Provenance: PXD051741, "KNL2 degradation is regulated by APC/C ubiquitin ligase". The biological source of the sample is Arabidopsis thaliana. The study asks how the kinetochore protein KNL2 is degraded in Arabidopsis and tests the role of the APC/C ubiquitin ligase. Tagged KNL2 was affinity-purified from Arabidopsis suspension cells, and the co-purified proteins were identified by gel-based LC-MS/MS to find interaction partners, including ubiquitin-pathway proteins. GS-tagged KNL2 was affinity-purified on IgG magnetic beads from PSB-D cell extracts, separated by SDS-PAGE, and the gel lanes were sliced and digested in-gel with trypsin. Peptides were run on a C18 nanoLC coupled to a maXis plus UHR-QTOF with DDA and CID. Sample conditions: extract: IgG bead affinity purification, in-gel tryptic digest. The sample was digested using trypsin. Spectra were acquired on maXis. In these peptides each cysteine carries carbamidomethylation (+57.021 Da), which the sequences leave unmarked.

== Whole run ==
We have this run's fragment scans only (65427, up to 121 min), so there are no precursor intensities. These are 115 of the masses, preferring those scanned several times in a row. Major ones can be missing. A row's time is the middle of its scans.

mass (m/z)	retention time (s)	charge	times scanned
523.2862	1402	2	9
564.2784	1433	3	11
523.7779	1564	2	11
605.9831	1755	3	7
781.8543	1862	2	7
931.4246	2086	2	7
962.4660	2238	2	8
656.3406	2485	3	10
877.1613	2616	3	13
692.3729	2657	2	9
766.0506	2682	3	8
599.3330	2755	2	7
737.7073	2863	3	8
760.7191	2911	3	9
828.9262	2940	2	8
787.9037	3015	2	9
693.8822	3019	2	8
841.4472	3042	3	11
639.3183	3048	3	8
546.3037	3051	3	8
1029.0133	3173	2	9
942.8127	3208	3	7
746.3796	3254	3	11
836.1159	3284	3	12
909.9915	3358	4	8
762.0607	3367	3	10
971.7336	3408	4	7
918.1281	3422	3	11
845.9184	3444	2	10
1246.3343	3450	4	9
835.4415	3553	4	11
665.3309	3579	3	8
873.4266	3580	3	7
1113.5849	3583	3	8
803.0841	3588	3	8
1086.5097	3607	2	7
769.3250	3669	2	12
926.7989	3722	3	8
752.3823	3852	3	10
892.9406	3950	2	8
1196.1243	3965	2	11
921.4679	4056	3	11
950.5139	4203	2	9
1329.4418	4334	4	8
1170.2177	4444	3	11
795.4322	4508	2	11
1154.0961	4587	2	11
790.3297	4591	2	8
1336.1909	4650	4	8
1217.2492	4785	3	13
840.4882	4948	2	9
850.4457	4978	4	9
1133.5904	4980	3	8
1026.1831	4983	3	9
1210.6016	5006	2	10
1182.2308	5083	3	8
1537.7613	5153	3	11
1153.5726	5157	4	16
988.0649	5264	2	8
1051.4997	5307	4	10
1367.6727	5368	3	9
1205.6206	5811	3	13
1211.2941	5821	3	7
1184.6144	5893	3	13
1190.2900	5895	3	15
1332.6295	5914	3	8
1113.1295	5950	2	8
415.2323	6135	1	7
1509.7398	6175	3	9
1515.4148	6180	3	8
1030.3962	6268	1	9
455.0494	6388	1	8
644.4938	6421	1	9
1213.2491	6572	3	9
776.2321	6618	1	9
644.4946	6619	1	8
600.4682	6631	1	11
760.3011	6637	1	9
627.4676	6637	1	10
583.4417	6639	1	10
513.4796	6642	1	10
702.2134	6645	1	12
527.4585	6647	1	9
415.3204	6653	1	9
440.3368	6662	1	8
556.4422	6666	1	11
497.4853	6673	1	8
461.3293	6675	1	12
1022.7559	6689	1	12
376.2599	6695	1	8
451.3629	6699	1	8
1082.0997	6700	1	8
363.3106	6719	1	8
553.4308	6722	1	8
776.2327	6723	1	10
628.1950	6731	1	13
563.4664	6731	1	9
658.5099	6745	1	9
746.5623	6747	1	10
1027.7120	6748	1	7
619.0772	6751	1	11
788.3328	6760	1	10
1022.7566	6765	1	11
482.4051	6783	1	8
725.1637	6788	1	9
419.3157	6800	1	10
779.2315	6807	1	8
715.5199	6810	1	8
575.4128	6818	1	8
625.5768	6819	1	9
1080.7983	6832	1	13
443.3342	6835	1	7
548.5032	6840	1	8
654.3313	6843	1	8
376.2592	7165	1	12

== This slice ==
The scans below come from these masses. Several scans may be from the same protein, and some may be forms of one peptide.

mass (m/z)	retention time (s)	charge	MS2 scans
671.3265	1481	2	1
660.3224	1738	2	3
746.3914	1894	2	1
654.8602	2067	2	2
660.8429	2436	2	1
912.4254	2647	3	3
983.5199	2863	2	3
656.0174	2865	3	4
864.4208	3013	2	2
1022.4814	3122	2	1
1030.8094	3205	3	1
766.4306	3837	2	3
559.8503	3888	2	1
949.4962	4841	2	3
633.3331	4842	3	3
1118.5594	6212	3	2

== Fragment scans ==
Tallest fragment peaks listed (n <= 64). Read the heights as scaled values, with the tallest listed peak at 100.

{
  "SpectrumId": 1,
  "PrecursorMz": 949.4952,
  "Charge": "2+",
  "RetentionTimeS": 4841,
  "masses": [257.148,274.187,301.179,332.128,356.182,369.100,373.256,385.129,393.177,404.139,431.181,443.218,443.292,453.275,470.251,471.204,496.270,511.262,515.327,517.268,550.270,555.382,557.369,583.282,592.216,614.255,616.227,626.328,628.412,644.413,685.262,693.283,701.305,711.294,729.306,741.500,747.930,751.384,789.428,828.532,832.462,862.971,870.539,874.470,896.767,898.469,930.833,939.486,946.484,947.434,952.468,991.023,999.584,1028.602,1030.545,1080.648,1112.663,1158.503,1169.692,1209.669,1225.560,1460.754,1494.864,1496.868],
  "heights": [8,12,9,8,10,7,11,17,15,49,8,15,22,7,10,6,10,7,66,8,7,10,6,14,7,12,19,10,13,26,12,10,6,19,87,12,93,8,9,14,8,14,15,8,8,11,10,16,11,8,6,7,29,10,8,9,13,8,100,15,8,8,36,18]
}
Interpreted peaks: y2 (274.187); y3 (373.256); b5 (404.139); y5 (515.327); b7 (616.227); y6 (628.412); a8 (701.305); b8-18 (711.294); b8 (729.306); y7 (741.500); y14^2+ (747.930); y8 (870.539); y9 (999.584); y10 (1112.663); y11 (1169.692); y14 (1494.864)
Possible peptides:
- SSGGDPDIGLEELLAAVVR: 99%

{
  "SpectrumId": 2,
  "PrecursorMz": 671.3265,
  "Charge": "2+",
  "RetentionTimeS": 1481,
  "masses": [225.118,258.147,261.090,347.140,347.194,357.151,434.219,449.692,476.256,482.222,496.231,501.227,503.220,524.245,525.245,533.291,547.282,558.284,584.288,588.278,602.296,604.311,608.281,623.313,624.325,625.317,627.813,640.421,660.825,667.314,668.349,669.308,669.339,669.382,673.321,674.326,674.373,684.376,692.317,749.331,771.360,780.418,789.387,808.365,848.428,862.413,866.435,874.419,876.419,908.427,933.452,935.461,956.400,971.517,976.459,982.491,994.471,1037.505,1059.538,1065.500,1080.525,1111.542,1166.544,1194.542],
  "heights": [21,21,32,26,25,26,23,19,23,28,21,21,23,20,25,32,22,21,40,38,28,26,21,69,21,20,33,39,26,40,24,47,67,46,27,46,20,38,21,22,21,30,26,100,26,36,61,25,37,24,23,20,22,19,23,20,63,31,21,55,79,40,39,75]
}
Interpreted peaks: y2-18 (258.147); y3 (347.194); y4 (434.219); b9-18^2+ (524.245); y5 (533.291); y10-18^2+ (588.278); b6 (808.365); y8 (874.419); b8-18 (976.459); b8 (994.471); a9 (1037.505); b9 (1065.500); a10 (1166.544); b10 (1194.542)
Possible peptides:
- FYRPEDVSAEK picked at isotope +1: 99%

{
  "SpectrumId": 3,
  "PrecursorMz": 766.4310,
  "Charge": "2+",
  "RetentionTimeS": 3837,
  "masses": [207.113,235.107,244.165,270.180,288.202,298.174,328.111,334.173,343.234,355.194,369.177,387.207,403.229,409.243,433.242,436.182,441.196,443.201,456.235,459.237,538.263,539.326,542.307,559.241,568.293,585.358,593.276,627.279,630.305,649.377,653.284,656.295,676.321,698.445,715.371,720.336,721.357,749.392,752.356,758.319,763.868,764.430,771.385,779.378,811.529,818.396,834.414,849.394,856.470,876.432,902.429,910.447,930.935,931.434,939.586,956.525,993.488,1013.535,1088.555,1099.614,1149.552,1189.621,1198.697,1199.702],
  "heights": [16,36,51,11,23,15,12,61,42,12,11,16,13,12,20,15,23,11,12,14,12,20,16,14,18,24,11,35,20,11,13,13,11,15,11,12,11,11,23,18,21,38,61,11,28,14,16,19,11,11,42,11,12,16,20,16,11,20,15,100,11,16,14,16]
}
Interpreted peaks: a2 (207.113); b2 (235.107); y2 (244.165); b3 (334.173); y3 (343.234); b4 (433.242); y5 (585.358); b5 (593.276); y11^2+ (649.377); y6 (698.445); y7 (811.529); b7 (834.414); y8 (939.586); y9 (1099.614); b10 (1189.621); y10 (1198.697); y10 isotope (1199.702)
Possible peptides:
- AYVVCQLLEIVPK: 99%

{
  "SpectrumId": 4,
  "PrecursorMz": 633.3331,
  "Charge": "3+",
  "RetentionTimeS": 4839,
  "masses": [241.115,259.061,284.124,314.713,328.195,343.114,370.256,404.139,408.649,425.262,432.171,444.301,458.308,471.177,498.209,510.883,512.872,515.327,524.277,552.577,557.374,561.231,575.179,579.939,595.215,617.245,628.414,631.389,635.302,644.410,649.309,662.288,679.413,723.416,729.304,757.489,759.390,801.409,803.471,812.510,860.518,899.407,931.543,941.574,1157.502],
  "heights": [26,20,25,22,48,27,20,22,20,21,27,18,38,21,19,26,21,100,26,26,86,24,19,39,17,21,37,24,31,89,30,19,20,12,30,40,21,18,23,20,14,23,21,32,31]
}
Same neutral mass as scan 1, in a different charge state and at about the same time. Shared peaks include scan 1's b5, b8, y5 and y6.
Interpreted peaks: y6^2+ (314.713); b5 (404.139); y4 (444.301); y5 (515.327); y6 (628.414); b8 (729.304); b10 (899.407); b12 (1157.502)
Possible peptides:
- SSGGDPDIGLEELLAAVVR: 90%

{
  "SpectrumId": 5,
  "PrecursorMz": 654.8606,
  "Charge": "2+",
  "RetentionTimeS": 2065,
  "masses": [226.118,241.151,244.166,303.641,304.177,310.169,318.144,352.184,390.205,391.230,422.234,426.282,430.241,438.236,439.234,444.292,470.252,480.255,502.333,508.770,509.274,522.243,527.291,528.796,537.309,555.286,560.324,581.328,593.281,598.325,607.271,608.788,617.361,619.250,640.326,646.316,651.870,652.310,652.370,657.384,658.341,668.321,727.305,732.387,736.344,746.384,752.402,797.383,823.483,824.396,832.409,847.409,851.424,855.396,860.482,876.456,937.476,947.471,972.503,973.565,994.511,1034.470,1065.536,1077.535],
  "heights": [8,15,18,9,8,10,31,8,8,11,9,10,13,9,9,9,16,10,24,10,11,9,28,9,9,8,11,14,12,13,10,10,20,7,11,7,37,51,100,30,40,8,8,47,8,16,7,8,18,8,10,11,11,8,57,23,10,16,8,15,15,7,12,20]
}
Interpreted peaks: b3-18 (318.144); y7-17^2+ (422.234); y4 (502.333); y10^2+ (581.328); y5 (617.361); y6 (732.387); y7 (860.482); y8 (973.565)
Possible peptides:
- FSTIKDDTLLR: 99%

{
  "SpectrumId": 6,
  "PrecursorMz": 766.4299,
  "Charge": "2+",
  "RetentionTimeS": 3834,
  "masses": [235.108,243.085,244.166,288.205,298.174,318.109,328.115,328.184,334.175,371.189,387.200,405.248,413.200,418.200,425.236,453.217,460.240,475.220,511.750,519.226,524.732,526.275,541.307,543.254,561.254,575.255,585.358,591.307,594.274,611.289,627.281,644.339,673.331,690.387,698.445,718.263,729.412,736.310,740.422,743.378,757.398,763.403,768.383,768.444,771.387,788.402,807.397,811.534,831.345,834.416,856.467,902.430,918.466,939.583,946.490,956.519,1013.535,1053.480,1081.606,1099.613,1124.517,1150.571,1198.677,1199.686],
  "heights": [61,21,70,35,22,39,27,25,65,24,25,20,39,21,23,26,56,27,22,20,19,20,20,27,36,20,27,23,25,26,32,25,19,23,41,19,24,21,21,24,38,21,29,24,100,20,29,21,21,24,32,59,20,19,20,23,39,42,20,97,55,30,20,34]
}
Same precursor as scan 3 and at about the same time. Shared peaks include scan 3's b7, y2, y5, y6, y7, y8, y9 and y10.
Interpreted peaks: b2 (235.108); y2 (244.166); b3 (334.175); y9-18^2+ (541.307); b5-18 (575.255); y5 (585.358); y6 (698.445); y7 (811.534); b7 (834.416); y8 (939.583); y9-18 (1081.606); y9 (1099.613); y10 (1198.677)
Possible peptides:
- AYVVCQLLEIVPK: 99%

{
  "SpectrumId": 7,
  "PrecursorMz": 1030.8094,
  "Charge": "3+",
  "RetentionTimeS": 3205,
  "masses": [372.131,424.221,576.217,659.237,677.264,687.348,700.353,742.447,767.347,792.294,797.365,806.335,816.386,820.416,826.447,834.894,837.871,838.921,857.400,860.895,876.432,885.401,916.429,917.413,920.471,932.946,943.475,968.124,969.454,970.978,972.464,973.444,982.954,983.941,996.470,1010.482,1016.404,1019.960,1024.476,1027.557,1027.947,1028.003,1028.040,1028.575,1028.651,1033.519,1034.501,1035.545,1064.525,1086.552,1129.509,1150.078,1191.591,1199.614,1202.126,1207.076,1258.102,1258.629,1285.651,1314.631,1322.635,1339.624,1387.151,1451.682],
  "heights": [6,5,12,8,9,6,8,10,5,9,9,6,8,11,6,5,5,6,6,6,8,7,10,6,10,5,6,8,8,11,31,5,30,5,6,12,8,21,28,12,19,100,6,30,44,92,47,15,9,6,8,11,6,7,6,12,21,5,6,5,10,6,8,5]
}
Interpreted peaks: b5 (576.217); b6 (677.264); b7 (792.294); y24^3+ (968.124); y16^2+ (972.464); b9-18 (1016.404); b10-18 (1129.509); y19^2+ (1150.078); y21^2+ (1258.102); y22^2+ (1322.635); y23^2+ (1387.151); y24^2+ (1451.682)
Possible peptides:
- TSEEETDELILYDASYEVQSEHLPHR: 90%

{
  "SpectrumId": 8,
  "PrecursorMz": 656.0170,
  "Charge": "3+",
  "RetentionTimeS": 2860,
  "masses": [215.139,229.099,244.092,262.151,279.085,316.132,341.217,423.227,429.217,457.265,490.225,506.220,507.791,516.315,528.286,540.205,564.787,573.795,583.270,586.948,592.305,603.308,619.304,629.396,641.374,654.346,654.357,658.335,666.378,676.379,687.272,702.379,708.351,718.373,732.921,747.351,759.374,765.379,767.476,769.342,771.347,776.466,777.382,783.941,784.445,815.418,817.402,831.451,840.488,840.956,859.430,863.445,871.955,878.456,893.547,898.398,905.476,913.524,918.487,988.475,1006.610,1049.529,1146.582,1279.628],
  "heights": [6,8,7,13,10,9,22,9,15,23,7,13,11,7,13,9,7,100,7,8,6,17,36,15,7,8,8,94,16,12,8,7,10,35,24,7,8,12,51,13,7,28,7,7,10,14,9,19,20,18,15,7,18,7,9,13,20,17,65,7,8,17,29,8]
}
Interpreted peaks: y3 (341.217); y6 (666.378); y12^2+ (676.379); y13^2+ (732.921); y7-18 (776.466); y15^2+ (840.956); y8 (893.547); y16^2+ (905.476); y9 (1006.610)
Possible peptides:
- GVESEIESEIVKPVEPPK: 90%

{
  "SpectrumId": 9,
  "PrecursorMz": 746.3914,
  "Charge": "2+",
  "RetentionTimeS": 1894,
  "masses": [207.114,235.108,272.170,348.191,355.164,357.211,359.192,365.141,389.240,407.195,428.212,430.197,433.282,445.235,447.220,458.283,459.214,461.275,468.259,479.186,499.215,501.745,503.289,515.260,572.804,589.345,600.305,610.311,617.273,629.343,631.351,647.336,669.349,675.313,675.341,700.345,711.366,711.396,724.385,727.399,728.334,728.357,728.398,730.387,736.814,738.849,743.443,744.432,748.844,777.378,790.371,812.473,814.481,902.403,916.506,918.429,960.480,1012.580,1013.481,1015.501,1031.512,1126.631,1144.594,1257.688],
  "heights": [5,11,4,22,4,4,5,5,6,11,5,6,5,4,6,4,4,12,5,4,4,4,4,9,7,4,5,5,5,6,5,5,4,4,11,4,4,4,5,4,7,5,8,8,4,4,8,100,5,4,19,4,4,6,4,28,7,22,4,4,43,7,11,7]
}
Interpreted peaks: a2 (207.114); b2 (235.108); b3 (348.191); a4 (433.282); b4 (461.275); y9^2+ (572.804); y10^2+ (629.343); y5 (675.341); y6 (790.371); y7 (918.429); y8 (1031.512); y9 (1144.594); y10 (1257.688)
Possible peptides:
- YAILLQDEENRK: 99%

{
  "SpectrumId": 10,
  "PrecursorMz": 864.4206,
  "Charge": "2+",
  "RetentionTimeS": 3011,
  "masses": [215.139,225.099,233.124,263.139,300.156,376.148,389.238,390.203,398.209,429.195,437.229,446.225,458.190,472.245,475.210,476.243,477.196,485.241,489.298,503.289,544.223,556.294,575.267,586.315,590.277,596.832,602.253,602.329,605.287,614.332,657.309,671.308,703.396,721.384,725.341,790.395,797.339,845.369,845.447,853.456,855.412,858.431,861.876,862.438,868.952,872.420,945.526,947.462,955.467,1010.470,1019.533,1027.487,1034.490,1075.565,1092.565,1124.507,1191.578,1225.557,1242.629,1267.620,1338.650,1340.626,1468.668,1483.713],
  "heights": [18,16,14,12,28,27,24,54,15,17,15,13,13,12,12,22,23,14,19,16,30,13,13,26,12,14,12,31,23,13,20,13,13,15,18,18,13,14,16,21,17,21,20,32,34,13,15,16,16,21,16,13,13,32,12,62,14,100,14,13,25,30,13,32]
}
Interpreted peaks: a2 (215.139); b3 (390.203); y4 (489.298); b4 (503.289); b5-18 (586.315); y6 (721.384); precursor-18^2+ (855.412); y8 (1010.470); y9 (1124.507); y10 (1225.557); y11 (1338.650); b12 (1468.668)
Possible peptides:
- ELFLTNECMTTQLK: 99%

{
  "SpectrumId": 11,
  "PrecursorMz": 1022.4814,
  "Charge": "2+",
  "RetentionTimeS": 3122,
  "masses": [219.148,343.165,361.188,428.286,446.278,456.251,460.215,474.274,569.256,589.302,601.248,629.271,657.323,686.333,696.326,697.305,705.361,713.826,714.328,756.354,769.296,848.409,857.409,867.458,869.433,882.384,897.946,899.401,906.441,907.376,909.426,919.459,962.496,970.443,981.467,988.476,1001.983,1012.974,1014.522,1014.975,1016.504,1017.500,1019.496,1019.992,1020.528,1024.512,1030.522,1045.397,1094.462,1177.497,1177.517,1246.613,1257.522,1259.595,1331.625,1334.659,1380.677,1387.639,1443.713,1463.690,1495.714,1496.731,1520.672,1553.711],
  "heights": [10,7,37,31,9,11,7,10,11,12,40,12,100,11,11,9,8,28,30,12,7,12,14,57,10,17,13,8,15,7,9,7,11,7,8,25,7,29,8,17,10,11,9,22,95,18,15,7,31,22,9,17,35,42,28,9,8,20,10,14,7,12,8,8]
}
Interpreted peaks: b5 (601.248); y5 (657.323); a6 (686.333); b6-17 (697.305); b6 (714.328); y7 (867.458); b8-17 (882.384); b8 (899.401); y8 (1030.522); b10 (1177.497); b11-17 (1257.522); y10 (1259.595); b12 (1387.639); y12 (1443.713); b14-18 (1553.711)
Possible peptides:
- INEDEIANDYPLPSYYK: 90%

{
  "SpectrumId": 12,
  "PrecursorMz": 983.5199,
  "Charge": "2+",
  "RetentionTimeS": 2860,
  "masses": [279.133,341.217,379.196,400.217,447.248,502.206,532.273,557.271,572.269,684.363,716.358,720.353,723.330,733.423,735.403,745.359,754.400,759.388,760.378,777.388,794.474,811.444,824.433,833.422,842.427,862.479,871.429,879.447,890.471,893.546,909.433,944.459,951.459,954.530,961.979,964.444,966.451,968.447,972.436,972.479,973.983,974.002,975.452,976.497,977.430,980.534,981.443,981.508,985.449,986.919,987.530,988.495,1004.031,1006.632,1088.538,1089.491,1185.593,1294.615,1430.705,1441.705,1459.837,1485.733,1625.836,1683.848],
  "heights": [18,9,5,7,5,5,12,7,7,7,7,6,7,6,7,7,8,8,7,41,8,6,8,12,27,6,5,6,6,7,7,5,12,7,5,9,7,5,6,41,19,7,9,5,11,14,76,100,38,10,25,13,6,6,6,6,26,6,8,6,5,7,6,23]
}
The same neutral mass as scan 8, in a different charge state and at about the same time. Recurring here: that scan's y3, y8 and y9.
Interpreted peaks: y3 (341.217); b5 (502.206); y7 (794.474); y8 (893.546); y9 (1006.632); b15 (1625.836)
Possible peptides:
- GVESEIESEIVKPVEPPK: 90%

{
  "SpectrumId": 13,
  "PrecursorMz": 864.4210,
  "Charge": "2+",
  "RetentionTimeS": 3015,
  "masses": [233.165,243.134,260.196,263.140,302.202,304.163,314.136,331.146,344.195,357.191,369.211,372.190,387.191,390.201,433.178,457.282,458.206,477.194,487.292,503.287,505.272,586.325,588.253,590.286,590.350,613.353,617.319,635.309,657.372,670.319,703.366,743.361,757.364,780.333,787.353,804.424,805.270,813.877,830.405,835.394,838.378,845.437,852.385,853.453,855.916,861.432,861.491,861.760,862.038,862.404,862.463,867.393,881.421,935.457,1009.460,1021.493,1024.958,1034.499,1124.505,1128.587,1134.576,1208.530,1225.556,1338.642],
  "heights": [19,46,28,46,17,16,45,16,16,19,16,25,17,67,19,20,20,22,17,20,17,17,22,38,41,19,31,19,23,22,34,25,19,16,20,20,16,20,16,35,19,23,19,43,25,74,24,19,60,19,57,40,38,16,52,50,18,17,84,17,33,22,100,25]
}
Same precursor as scan 10 and at about the same time. Shared peaks include scan 10's b3, b4, y9, y10 and y11.
Interpreted peaks: b2 (243.134); y2 (260.196); b3-18 (372.190); b3 (390.201); b4 (503.287); b5-18 (586.325); y5 (590.350); y12^2+ (743.361); precursor-17^2+ (855.916); y7 (881.421); y9 (1124.505); y10-17 (1208.530); y10 (1225.556); y11 (1338.642)
Possible peptides:
- ELFLTNECMTTQLK: 99%

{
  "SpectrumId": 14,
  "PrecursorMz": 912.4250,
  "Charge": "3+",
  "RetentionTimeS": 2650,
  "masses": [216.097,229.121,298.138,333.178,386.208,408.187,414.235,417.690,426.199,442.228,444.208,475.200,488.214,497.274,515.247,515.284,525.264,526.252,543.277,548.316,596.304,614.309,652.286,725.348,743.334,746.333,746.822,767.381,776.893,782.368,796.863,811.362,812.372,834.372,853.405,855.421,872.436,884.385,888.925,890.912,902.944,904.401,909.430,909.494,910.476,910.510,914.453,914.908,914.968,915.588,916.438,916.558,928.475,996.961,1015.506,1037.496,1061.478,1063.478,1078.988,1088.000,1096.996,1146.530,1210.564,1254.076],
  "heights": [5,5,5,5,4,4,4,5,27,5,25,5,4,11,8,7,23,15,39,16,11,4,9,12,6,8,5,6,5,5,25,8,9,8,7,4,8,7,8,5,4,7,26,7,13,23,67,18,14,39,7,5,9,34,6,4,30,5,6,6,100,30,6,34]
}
Interpreted peaks: internal SQ (216.097); b2 (229.121); b3-18 (298.138); internal VSQV (414.235); y7^2+ (417.690); b4-18 (426.199); b4 (444.208); y8^2+ (475.200); a5 (515.284); b5-18 (525.264); b5-17 (526.252); b5 (543.277); b6-18 (596.304); b6 (614.309); b7-18 (725.348); y13^2+ (746.333); y14^2+ (796.863); b8-18 (812.372); y7 (834.372); y15^2+ (853.405); y16^2+ (888.925); y18^2+ (996.961); y19^2+ (1061.478); y20-18^2+ (1088.000); y20^2+ (1096.996); y21^2+ (1146.530); y22^2+ (1210.564); y23^2+ (1254.076)
Possible peptides:
- EVSQVAESEALTSDQLVDGTDDDRR: 99%

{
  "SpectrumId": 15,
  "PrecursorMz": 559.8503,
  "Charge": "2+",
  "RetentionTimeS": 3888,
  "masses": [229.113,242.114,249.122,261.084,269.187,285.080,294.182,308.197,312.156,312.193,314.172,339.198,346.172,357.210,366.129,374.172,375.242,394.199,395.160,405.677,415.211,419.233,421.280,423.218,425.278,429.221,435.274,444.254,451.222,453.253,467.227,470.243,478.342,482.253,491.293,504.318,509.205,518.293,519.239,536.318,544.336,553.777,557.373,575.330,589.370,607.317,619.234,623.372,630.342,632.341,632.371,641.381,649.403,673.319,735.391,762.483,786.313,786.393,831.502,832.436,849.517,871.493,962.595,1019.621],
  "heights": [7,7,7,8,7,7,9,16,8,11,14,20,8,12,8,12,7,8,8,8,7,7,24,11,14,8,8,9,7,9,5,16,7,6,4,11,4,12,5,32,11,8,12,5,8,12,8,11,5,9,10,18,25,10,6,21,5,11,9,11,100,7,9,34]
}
Interpreted peaks: b4-18 (339.198); b4 (357.210); y3 (435.274); y4 (536.318); y5-17 (632.371); y5 (649.403); y6 (762.483); b8 (831.502); y7 (849.517); y8 (962.595); y9 (1019.621)
Possible peptides:
- VGISILTFLR: 99%

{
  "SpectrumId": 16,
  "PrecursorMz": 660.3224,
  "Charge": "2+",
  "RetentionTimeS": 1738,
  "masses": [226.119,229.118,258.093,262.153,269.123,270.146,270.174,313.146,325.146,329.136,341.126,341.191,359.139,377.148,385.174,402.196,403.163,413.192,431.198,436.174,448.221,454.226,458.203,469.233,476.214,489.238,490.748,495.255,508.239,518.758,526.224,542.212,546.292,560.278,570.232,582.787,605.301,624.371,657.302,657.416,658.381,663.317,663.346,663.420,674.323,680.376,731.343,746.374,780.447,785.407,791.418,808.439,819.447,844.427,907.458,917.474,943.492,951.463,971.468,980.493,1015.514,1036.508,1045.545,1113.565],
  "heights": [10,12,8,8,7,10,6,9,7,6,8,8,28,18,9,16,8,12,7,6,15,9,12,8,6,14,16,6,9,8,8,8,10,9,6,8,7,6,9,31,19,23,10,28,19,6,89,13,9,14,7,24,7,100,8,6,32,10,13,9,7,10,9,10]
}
Interpreted peaks: b3-18 (258.093); b4-18 (359.139); b4 (377.148); a5 (448.221); b5-18 (458.203); b5 (476.214); y4 (489.238); y5 (560.278); y6-17 (657.302); y6 (674.323); y7 (731.343); y8 (844.427); y9 (943.492)
Possible peptides:
- GSMTVLGNAANER: 99%

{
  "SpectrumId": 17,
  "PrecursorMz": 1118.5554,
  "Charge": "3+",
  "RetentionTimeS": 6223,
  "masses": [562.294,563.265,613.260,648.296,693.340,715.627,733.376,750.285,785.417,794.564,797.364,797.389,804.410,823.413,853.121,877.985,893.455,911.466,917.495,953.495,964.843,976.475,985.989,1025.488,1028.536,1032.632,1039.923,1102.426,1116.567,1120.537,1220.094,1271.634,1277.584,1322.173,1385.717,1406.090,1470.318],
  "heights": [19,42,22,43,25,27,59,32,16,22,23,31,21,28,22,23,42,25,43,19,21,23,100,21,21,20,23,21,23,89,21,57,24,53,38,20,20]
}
Interpreted peaks: y5 (563.265); b6 (613.260); y7 (733.376); b8 (797.389); y8 (804.410); y9 (917.495); y18-18^2+ (976.475); b10 (1025.488); y10-17 (1028.536); b12 (1271.634)
Possible peptides:
- YFSSGAAIIDFVISQGDFIYNQLAGLDETAK: 90%

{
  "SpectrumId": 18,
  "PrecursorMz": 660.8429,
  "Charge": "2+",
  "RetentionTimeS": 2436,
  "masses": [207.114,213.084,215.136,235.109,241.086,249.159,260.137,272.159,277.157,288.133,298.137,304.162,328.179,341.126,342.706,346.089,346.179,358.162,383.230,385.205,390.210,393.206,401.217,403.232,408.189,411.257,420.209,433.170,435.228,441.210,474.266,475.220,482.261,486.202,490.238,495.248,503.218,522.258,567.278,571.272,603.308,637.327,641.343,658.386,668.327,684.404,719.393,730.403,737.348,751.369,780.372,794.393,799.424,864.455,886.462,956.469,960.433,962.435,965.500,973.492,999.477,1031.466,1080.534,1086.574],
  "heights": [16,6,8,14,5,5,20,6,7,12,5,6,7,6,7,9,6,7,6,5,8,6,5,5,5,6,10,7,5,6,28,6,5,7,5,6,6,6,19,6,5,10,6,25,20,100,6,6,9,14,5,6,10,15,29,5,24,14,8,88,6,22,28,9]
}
Interpreted peaks: a2 (207.114); b2 (235.109); internal YI-28 (249.159); internal YI (277.157); y2 (304.162); y6^2+ (342.706); y3 (403.232); b4 (435.228); y4 (474.266); b5 (522.258); y6 (684.404); y7 (799.424); y8 (886.462); y9-17 (956.469); y9 (973.492); y10 (1086.574)
Possible peptides:
- AYISSDPLAVER: 99%
Another precursor seems to contribute: TWAYETFGSEK, charge 2, m/z 659.80; its peaks: b2 (288.133); y4 (420.209); y5 (567.278); y6 (668.327); y8 (960.433); y9 (1031.466)

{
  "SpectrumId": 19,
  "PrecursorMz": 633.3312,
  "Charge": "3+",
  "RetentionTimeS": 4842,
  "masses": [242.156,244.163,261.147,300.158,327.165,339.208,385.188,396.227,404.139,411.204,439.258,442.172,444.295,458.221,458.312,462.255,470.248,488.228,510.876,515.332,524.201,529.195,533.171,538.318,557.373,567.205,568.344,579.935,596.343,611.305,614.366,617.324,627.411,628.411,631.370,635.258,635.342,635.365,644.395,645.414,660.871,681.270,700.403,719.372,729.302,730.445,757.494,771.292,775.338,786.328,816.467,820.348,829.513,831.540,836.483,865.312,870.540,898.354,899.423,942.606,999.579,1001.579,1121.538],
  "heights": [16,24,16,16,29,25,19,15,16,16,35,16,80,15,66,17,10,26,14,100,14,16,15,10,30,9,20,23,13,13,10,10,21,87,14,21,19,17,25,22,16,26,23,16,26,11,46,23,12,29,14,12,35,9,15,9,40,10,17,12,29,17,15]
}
Same neutral mass as scan 1, at another charge and at about the same time. Shared peaks include scan 1's b5, b8, y5, y6, y8 and y9.
Interpreted peaks: internal GLE (300.158); b5 (404.139); y4 (444.295); y5 (515.332); y6 (628.411); b8 (729.302); b9 (786.328); y8 (870.540); b10 (899.423); y9 (999.579)
Possible peptides:
- SSGGDPDIGLEELLAAVVR: 90%

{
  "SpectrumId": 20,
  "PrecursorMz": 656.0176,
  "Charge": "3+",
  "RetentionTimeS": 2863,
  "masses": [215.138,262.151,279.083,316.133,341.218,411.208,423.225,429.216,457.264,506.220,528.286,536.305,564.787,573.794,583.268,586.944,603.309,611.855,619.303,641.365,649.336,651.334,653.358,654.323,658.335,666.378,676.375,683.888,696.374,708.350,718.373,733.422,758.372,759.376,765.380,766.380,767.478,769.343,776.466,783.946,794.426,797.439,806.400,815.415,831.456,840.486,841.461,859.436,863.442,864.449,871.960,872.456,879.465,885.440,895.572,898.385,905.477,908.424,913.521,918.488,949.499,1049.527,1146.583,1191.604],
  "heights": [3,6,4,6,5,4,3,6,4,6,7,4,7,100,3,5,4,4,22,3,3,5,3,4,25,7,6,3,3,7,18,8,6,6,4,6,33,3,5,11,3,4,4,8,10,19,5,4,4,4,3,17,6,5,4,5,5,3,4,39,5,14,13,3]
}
Same precursor as scan 8 and at about the same time. Recurring here: scan 8's y3, y6, y12^2+ and y16^2+.
Interpreted peaks: y3 (341.218); y11^2+ (611.855); y6 (666.378); y12^2+ (676.375); y7-18 (776.466); y14^2+ (797.439); y16^2+ (905.477)
Possible peptides:
- GVESEIESEIVKPVEPPK: 90%

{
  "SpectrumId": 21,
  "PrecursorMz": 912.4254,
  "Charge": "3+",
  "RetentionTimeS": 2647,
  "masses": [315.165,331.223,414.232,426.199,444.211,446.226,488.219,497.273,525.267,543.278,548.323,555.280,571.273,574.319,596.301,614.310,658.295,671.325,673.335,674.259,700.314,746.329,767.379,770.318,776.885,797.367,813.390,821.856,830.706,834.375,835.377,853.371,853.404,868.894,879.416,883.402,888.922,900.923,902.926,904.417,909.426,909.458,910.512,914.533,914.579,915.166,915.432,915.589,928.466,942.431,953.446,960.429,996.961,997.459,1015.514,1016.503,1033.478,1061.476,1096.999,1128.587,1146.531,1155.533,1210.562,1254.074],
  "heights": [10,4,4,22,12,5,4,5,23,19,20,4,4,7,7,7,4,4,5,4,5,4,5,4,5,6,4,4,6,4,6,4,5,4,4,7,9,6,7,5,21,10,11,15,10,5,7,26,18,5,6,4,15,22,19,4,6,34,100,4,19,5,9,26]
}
The same precursor as scan 14 and at about the same time. Shared peaks include that scan's y15^2+, y16^2+, y18^2+, y19^2+, y20^2+, y21^2+, y22^2+ and y23^2+.
Interpreted peaks: internal VSQ (315.165); y2 (331.223); internal VSQV (414.232); b4-18 (426.199); b4 (444.211); b5-18 (525.267); b5 (543.278); b6-18 (596.301); b6 (614.310); y5-18 (658.295); y13^2+ (746.329); y7 (834.375); y15^2+ (853.404); y16^2+ (888.922); y17^2+ (953.446); y18^2+ (996.961); y18^2+ isotope (997.459); y19^2+ (1061.476); y20^2+ (1096.999); y21^2+ (1146.531); y22^2+ (1210.562); y23^2+ (1254.074)
Possible peptides:
- EVSQVAESEALTSDQLVDGTDDDRR: 99%

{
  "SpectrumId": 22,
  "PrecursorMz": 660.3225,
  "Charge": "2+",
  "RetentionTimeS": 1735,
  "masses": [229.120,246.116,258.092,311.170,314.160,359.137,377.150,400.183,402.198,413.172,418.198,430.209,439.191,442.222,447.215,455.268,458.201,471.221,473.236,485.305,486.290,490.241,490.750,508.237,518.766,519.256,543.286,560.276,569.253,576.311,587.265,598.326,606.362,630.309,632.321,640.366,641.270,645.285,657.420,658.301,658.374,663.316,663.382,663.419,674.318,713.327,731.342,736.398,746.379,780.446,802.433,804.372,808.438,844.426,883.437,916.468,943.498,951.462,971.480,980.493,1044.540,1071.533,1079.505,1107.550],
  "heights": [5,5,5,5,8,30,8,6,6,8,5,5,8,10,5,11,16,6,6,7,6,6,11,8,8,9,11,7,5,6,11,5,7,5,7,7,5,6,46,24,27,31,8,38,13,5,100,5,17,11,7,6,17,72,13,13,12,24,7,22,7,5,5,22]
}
The same precursor as scan 16 and at about the same time. Shared peaks include scan 16's b4, y5, y6, y7, y8 and y9.
Interpreted peaks: b3-18 (258.092); b4-18 (359.137); b4 (377.150); y3 (418.198); b5-18 (458.201); y5 (560.276); y6 (674.318); y7-18 (713.327); y7 (731.342); y8 (844.426); y9 (943.498); y10 (1044.540)
Possible peptides:
- GSMTVLGNAANER: 99%

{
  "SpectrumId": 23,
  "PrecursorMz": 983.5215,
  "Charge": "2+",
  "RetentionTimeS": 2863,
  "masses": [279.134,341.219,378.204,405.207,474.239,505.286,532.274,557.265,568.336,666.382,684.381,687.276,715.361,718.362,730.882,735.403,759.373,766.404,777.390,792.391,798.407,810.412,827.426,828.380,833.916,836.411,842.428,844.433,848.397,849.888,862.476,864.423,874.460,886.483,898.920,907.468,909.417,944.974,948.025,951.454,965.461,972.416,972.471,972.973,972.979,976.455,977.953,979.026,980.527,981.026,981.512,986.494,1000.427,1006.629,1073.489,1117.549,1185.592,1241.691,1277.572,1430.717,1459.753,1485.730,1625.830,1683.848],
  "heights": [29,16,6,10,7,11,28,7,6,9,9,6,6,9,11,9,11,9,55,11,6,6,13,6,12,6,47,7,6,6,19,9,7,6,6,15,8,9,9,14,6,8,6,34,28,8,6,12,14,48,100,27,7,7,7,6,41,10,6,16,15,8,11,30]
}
The same neutral mass as scan 8, at another charge and at about the same time. The peaks in common include that scan's y3, y6 and y9.
Interpreted peaks: y3 (341.219); y10^2+ (568.336); y6 (666.382); y9 (1006.629); b10 (1073.489); b15 (1625.830)
Possible peptides:
- GVESEIESEIVKPVEPPK: 90%

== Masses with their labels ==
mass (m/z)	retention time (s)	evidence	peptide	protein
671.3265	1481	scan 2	FYRPEDVSAEK picked at isotope +1	DMT1
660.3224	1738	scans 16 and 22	GSMTVLGNAANER	DMT1
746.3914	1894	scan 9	YAILLQDEENRK	DMT1
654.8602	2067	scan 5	FSTIKDDTLLR	DMT1 (or a close relative)
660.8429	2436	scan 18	AYISSDPLAVER	DMT1
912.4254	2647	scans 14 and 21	EVSQVAESEALTSDQLVDGTDDDRR	DMT1
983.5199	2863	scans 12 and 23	GVESEIESEIVKPVEPPK	DMT1
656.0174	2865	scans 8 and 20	GVESEIESEIVKPVEPPK	DMT1
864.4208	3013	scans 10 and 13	ELFLTNECMTTQLK	DMT1
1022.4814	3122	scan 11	INEDEIANDYPLPSYYK	DMT1
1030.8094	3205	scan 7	TSEEETDELILYDASYEVQSEHLPHR	DMT1
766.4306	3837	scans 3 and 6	AYVVCQLLEIVPK	DMT1
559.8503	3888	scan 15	VGISILTFLR	DMT1
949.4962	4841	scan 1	SSGGDPDIGLEELLAAVVR	DMT1
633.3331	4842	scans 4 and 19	SSGGDPDIGLEELLAAVVR	DMT1
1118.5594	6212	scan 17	YFSSGAAIIDFVISQGDFIYNQLAGLDETAK	DMT1

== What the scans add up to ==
- Scans 1, 2, 3, 4, 5, 6, 7, 8, 9, 10, 11, 12, 13, 14, 15, 16, 17, 18, 19, 20, 21, 22 and 23: 14 peptides of DNA (cytosine-5)-methyltransferase 1 (DMT1, P34881). These scans cover residues 195-213, 221-251, 291-327, 349-391, 507-516, 542-553, 780-806, 945-957, 974-984, 1056-1066 and 1072-1089 of its 1534 residues. 1 of the peptides could also come from a close relative.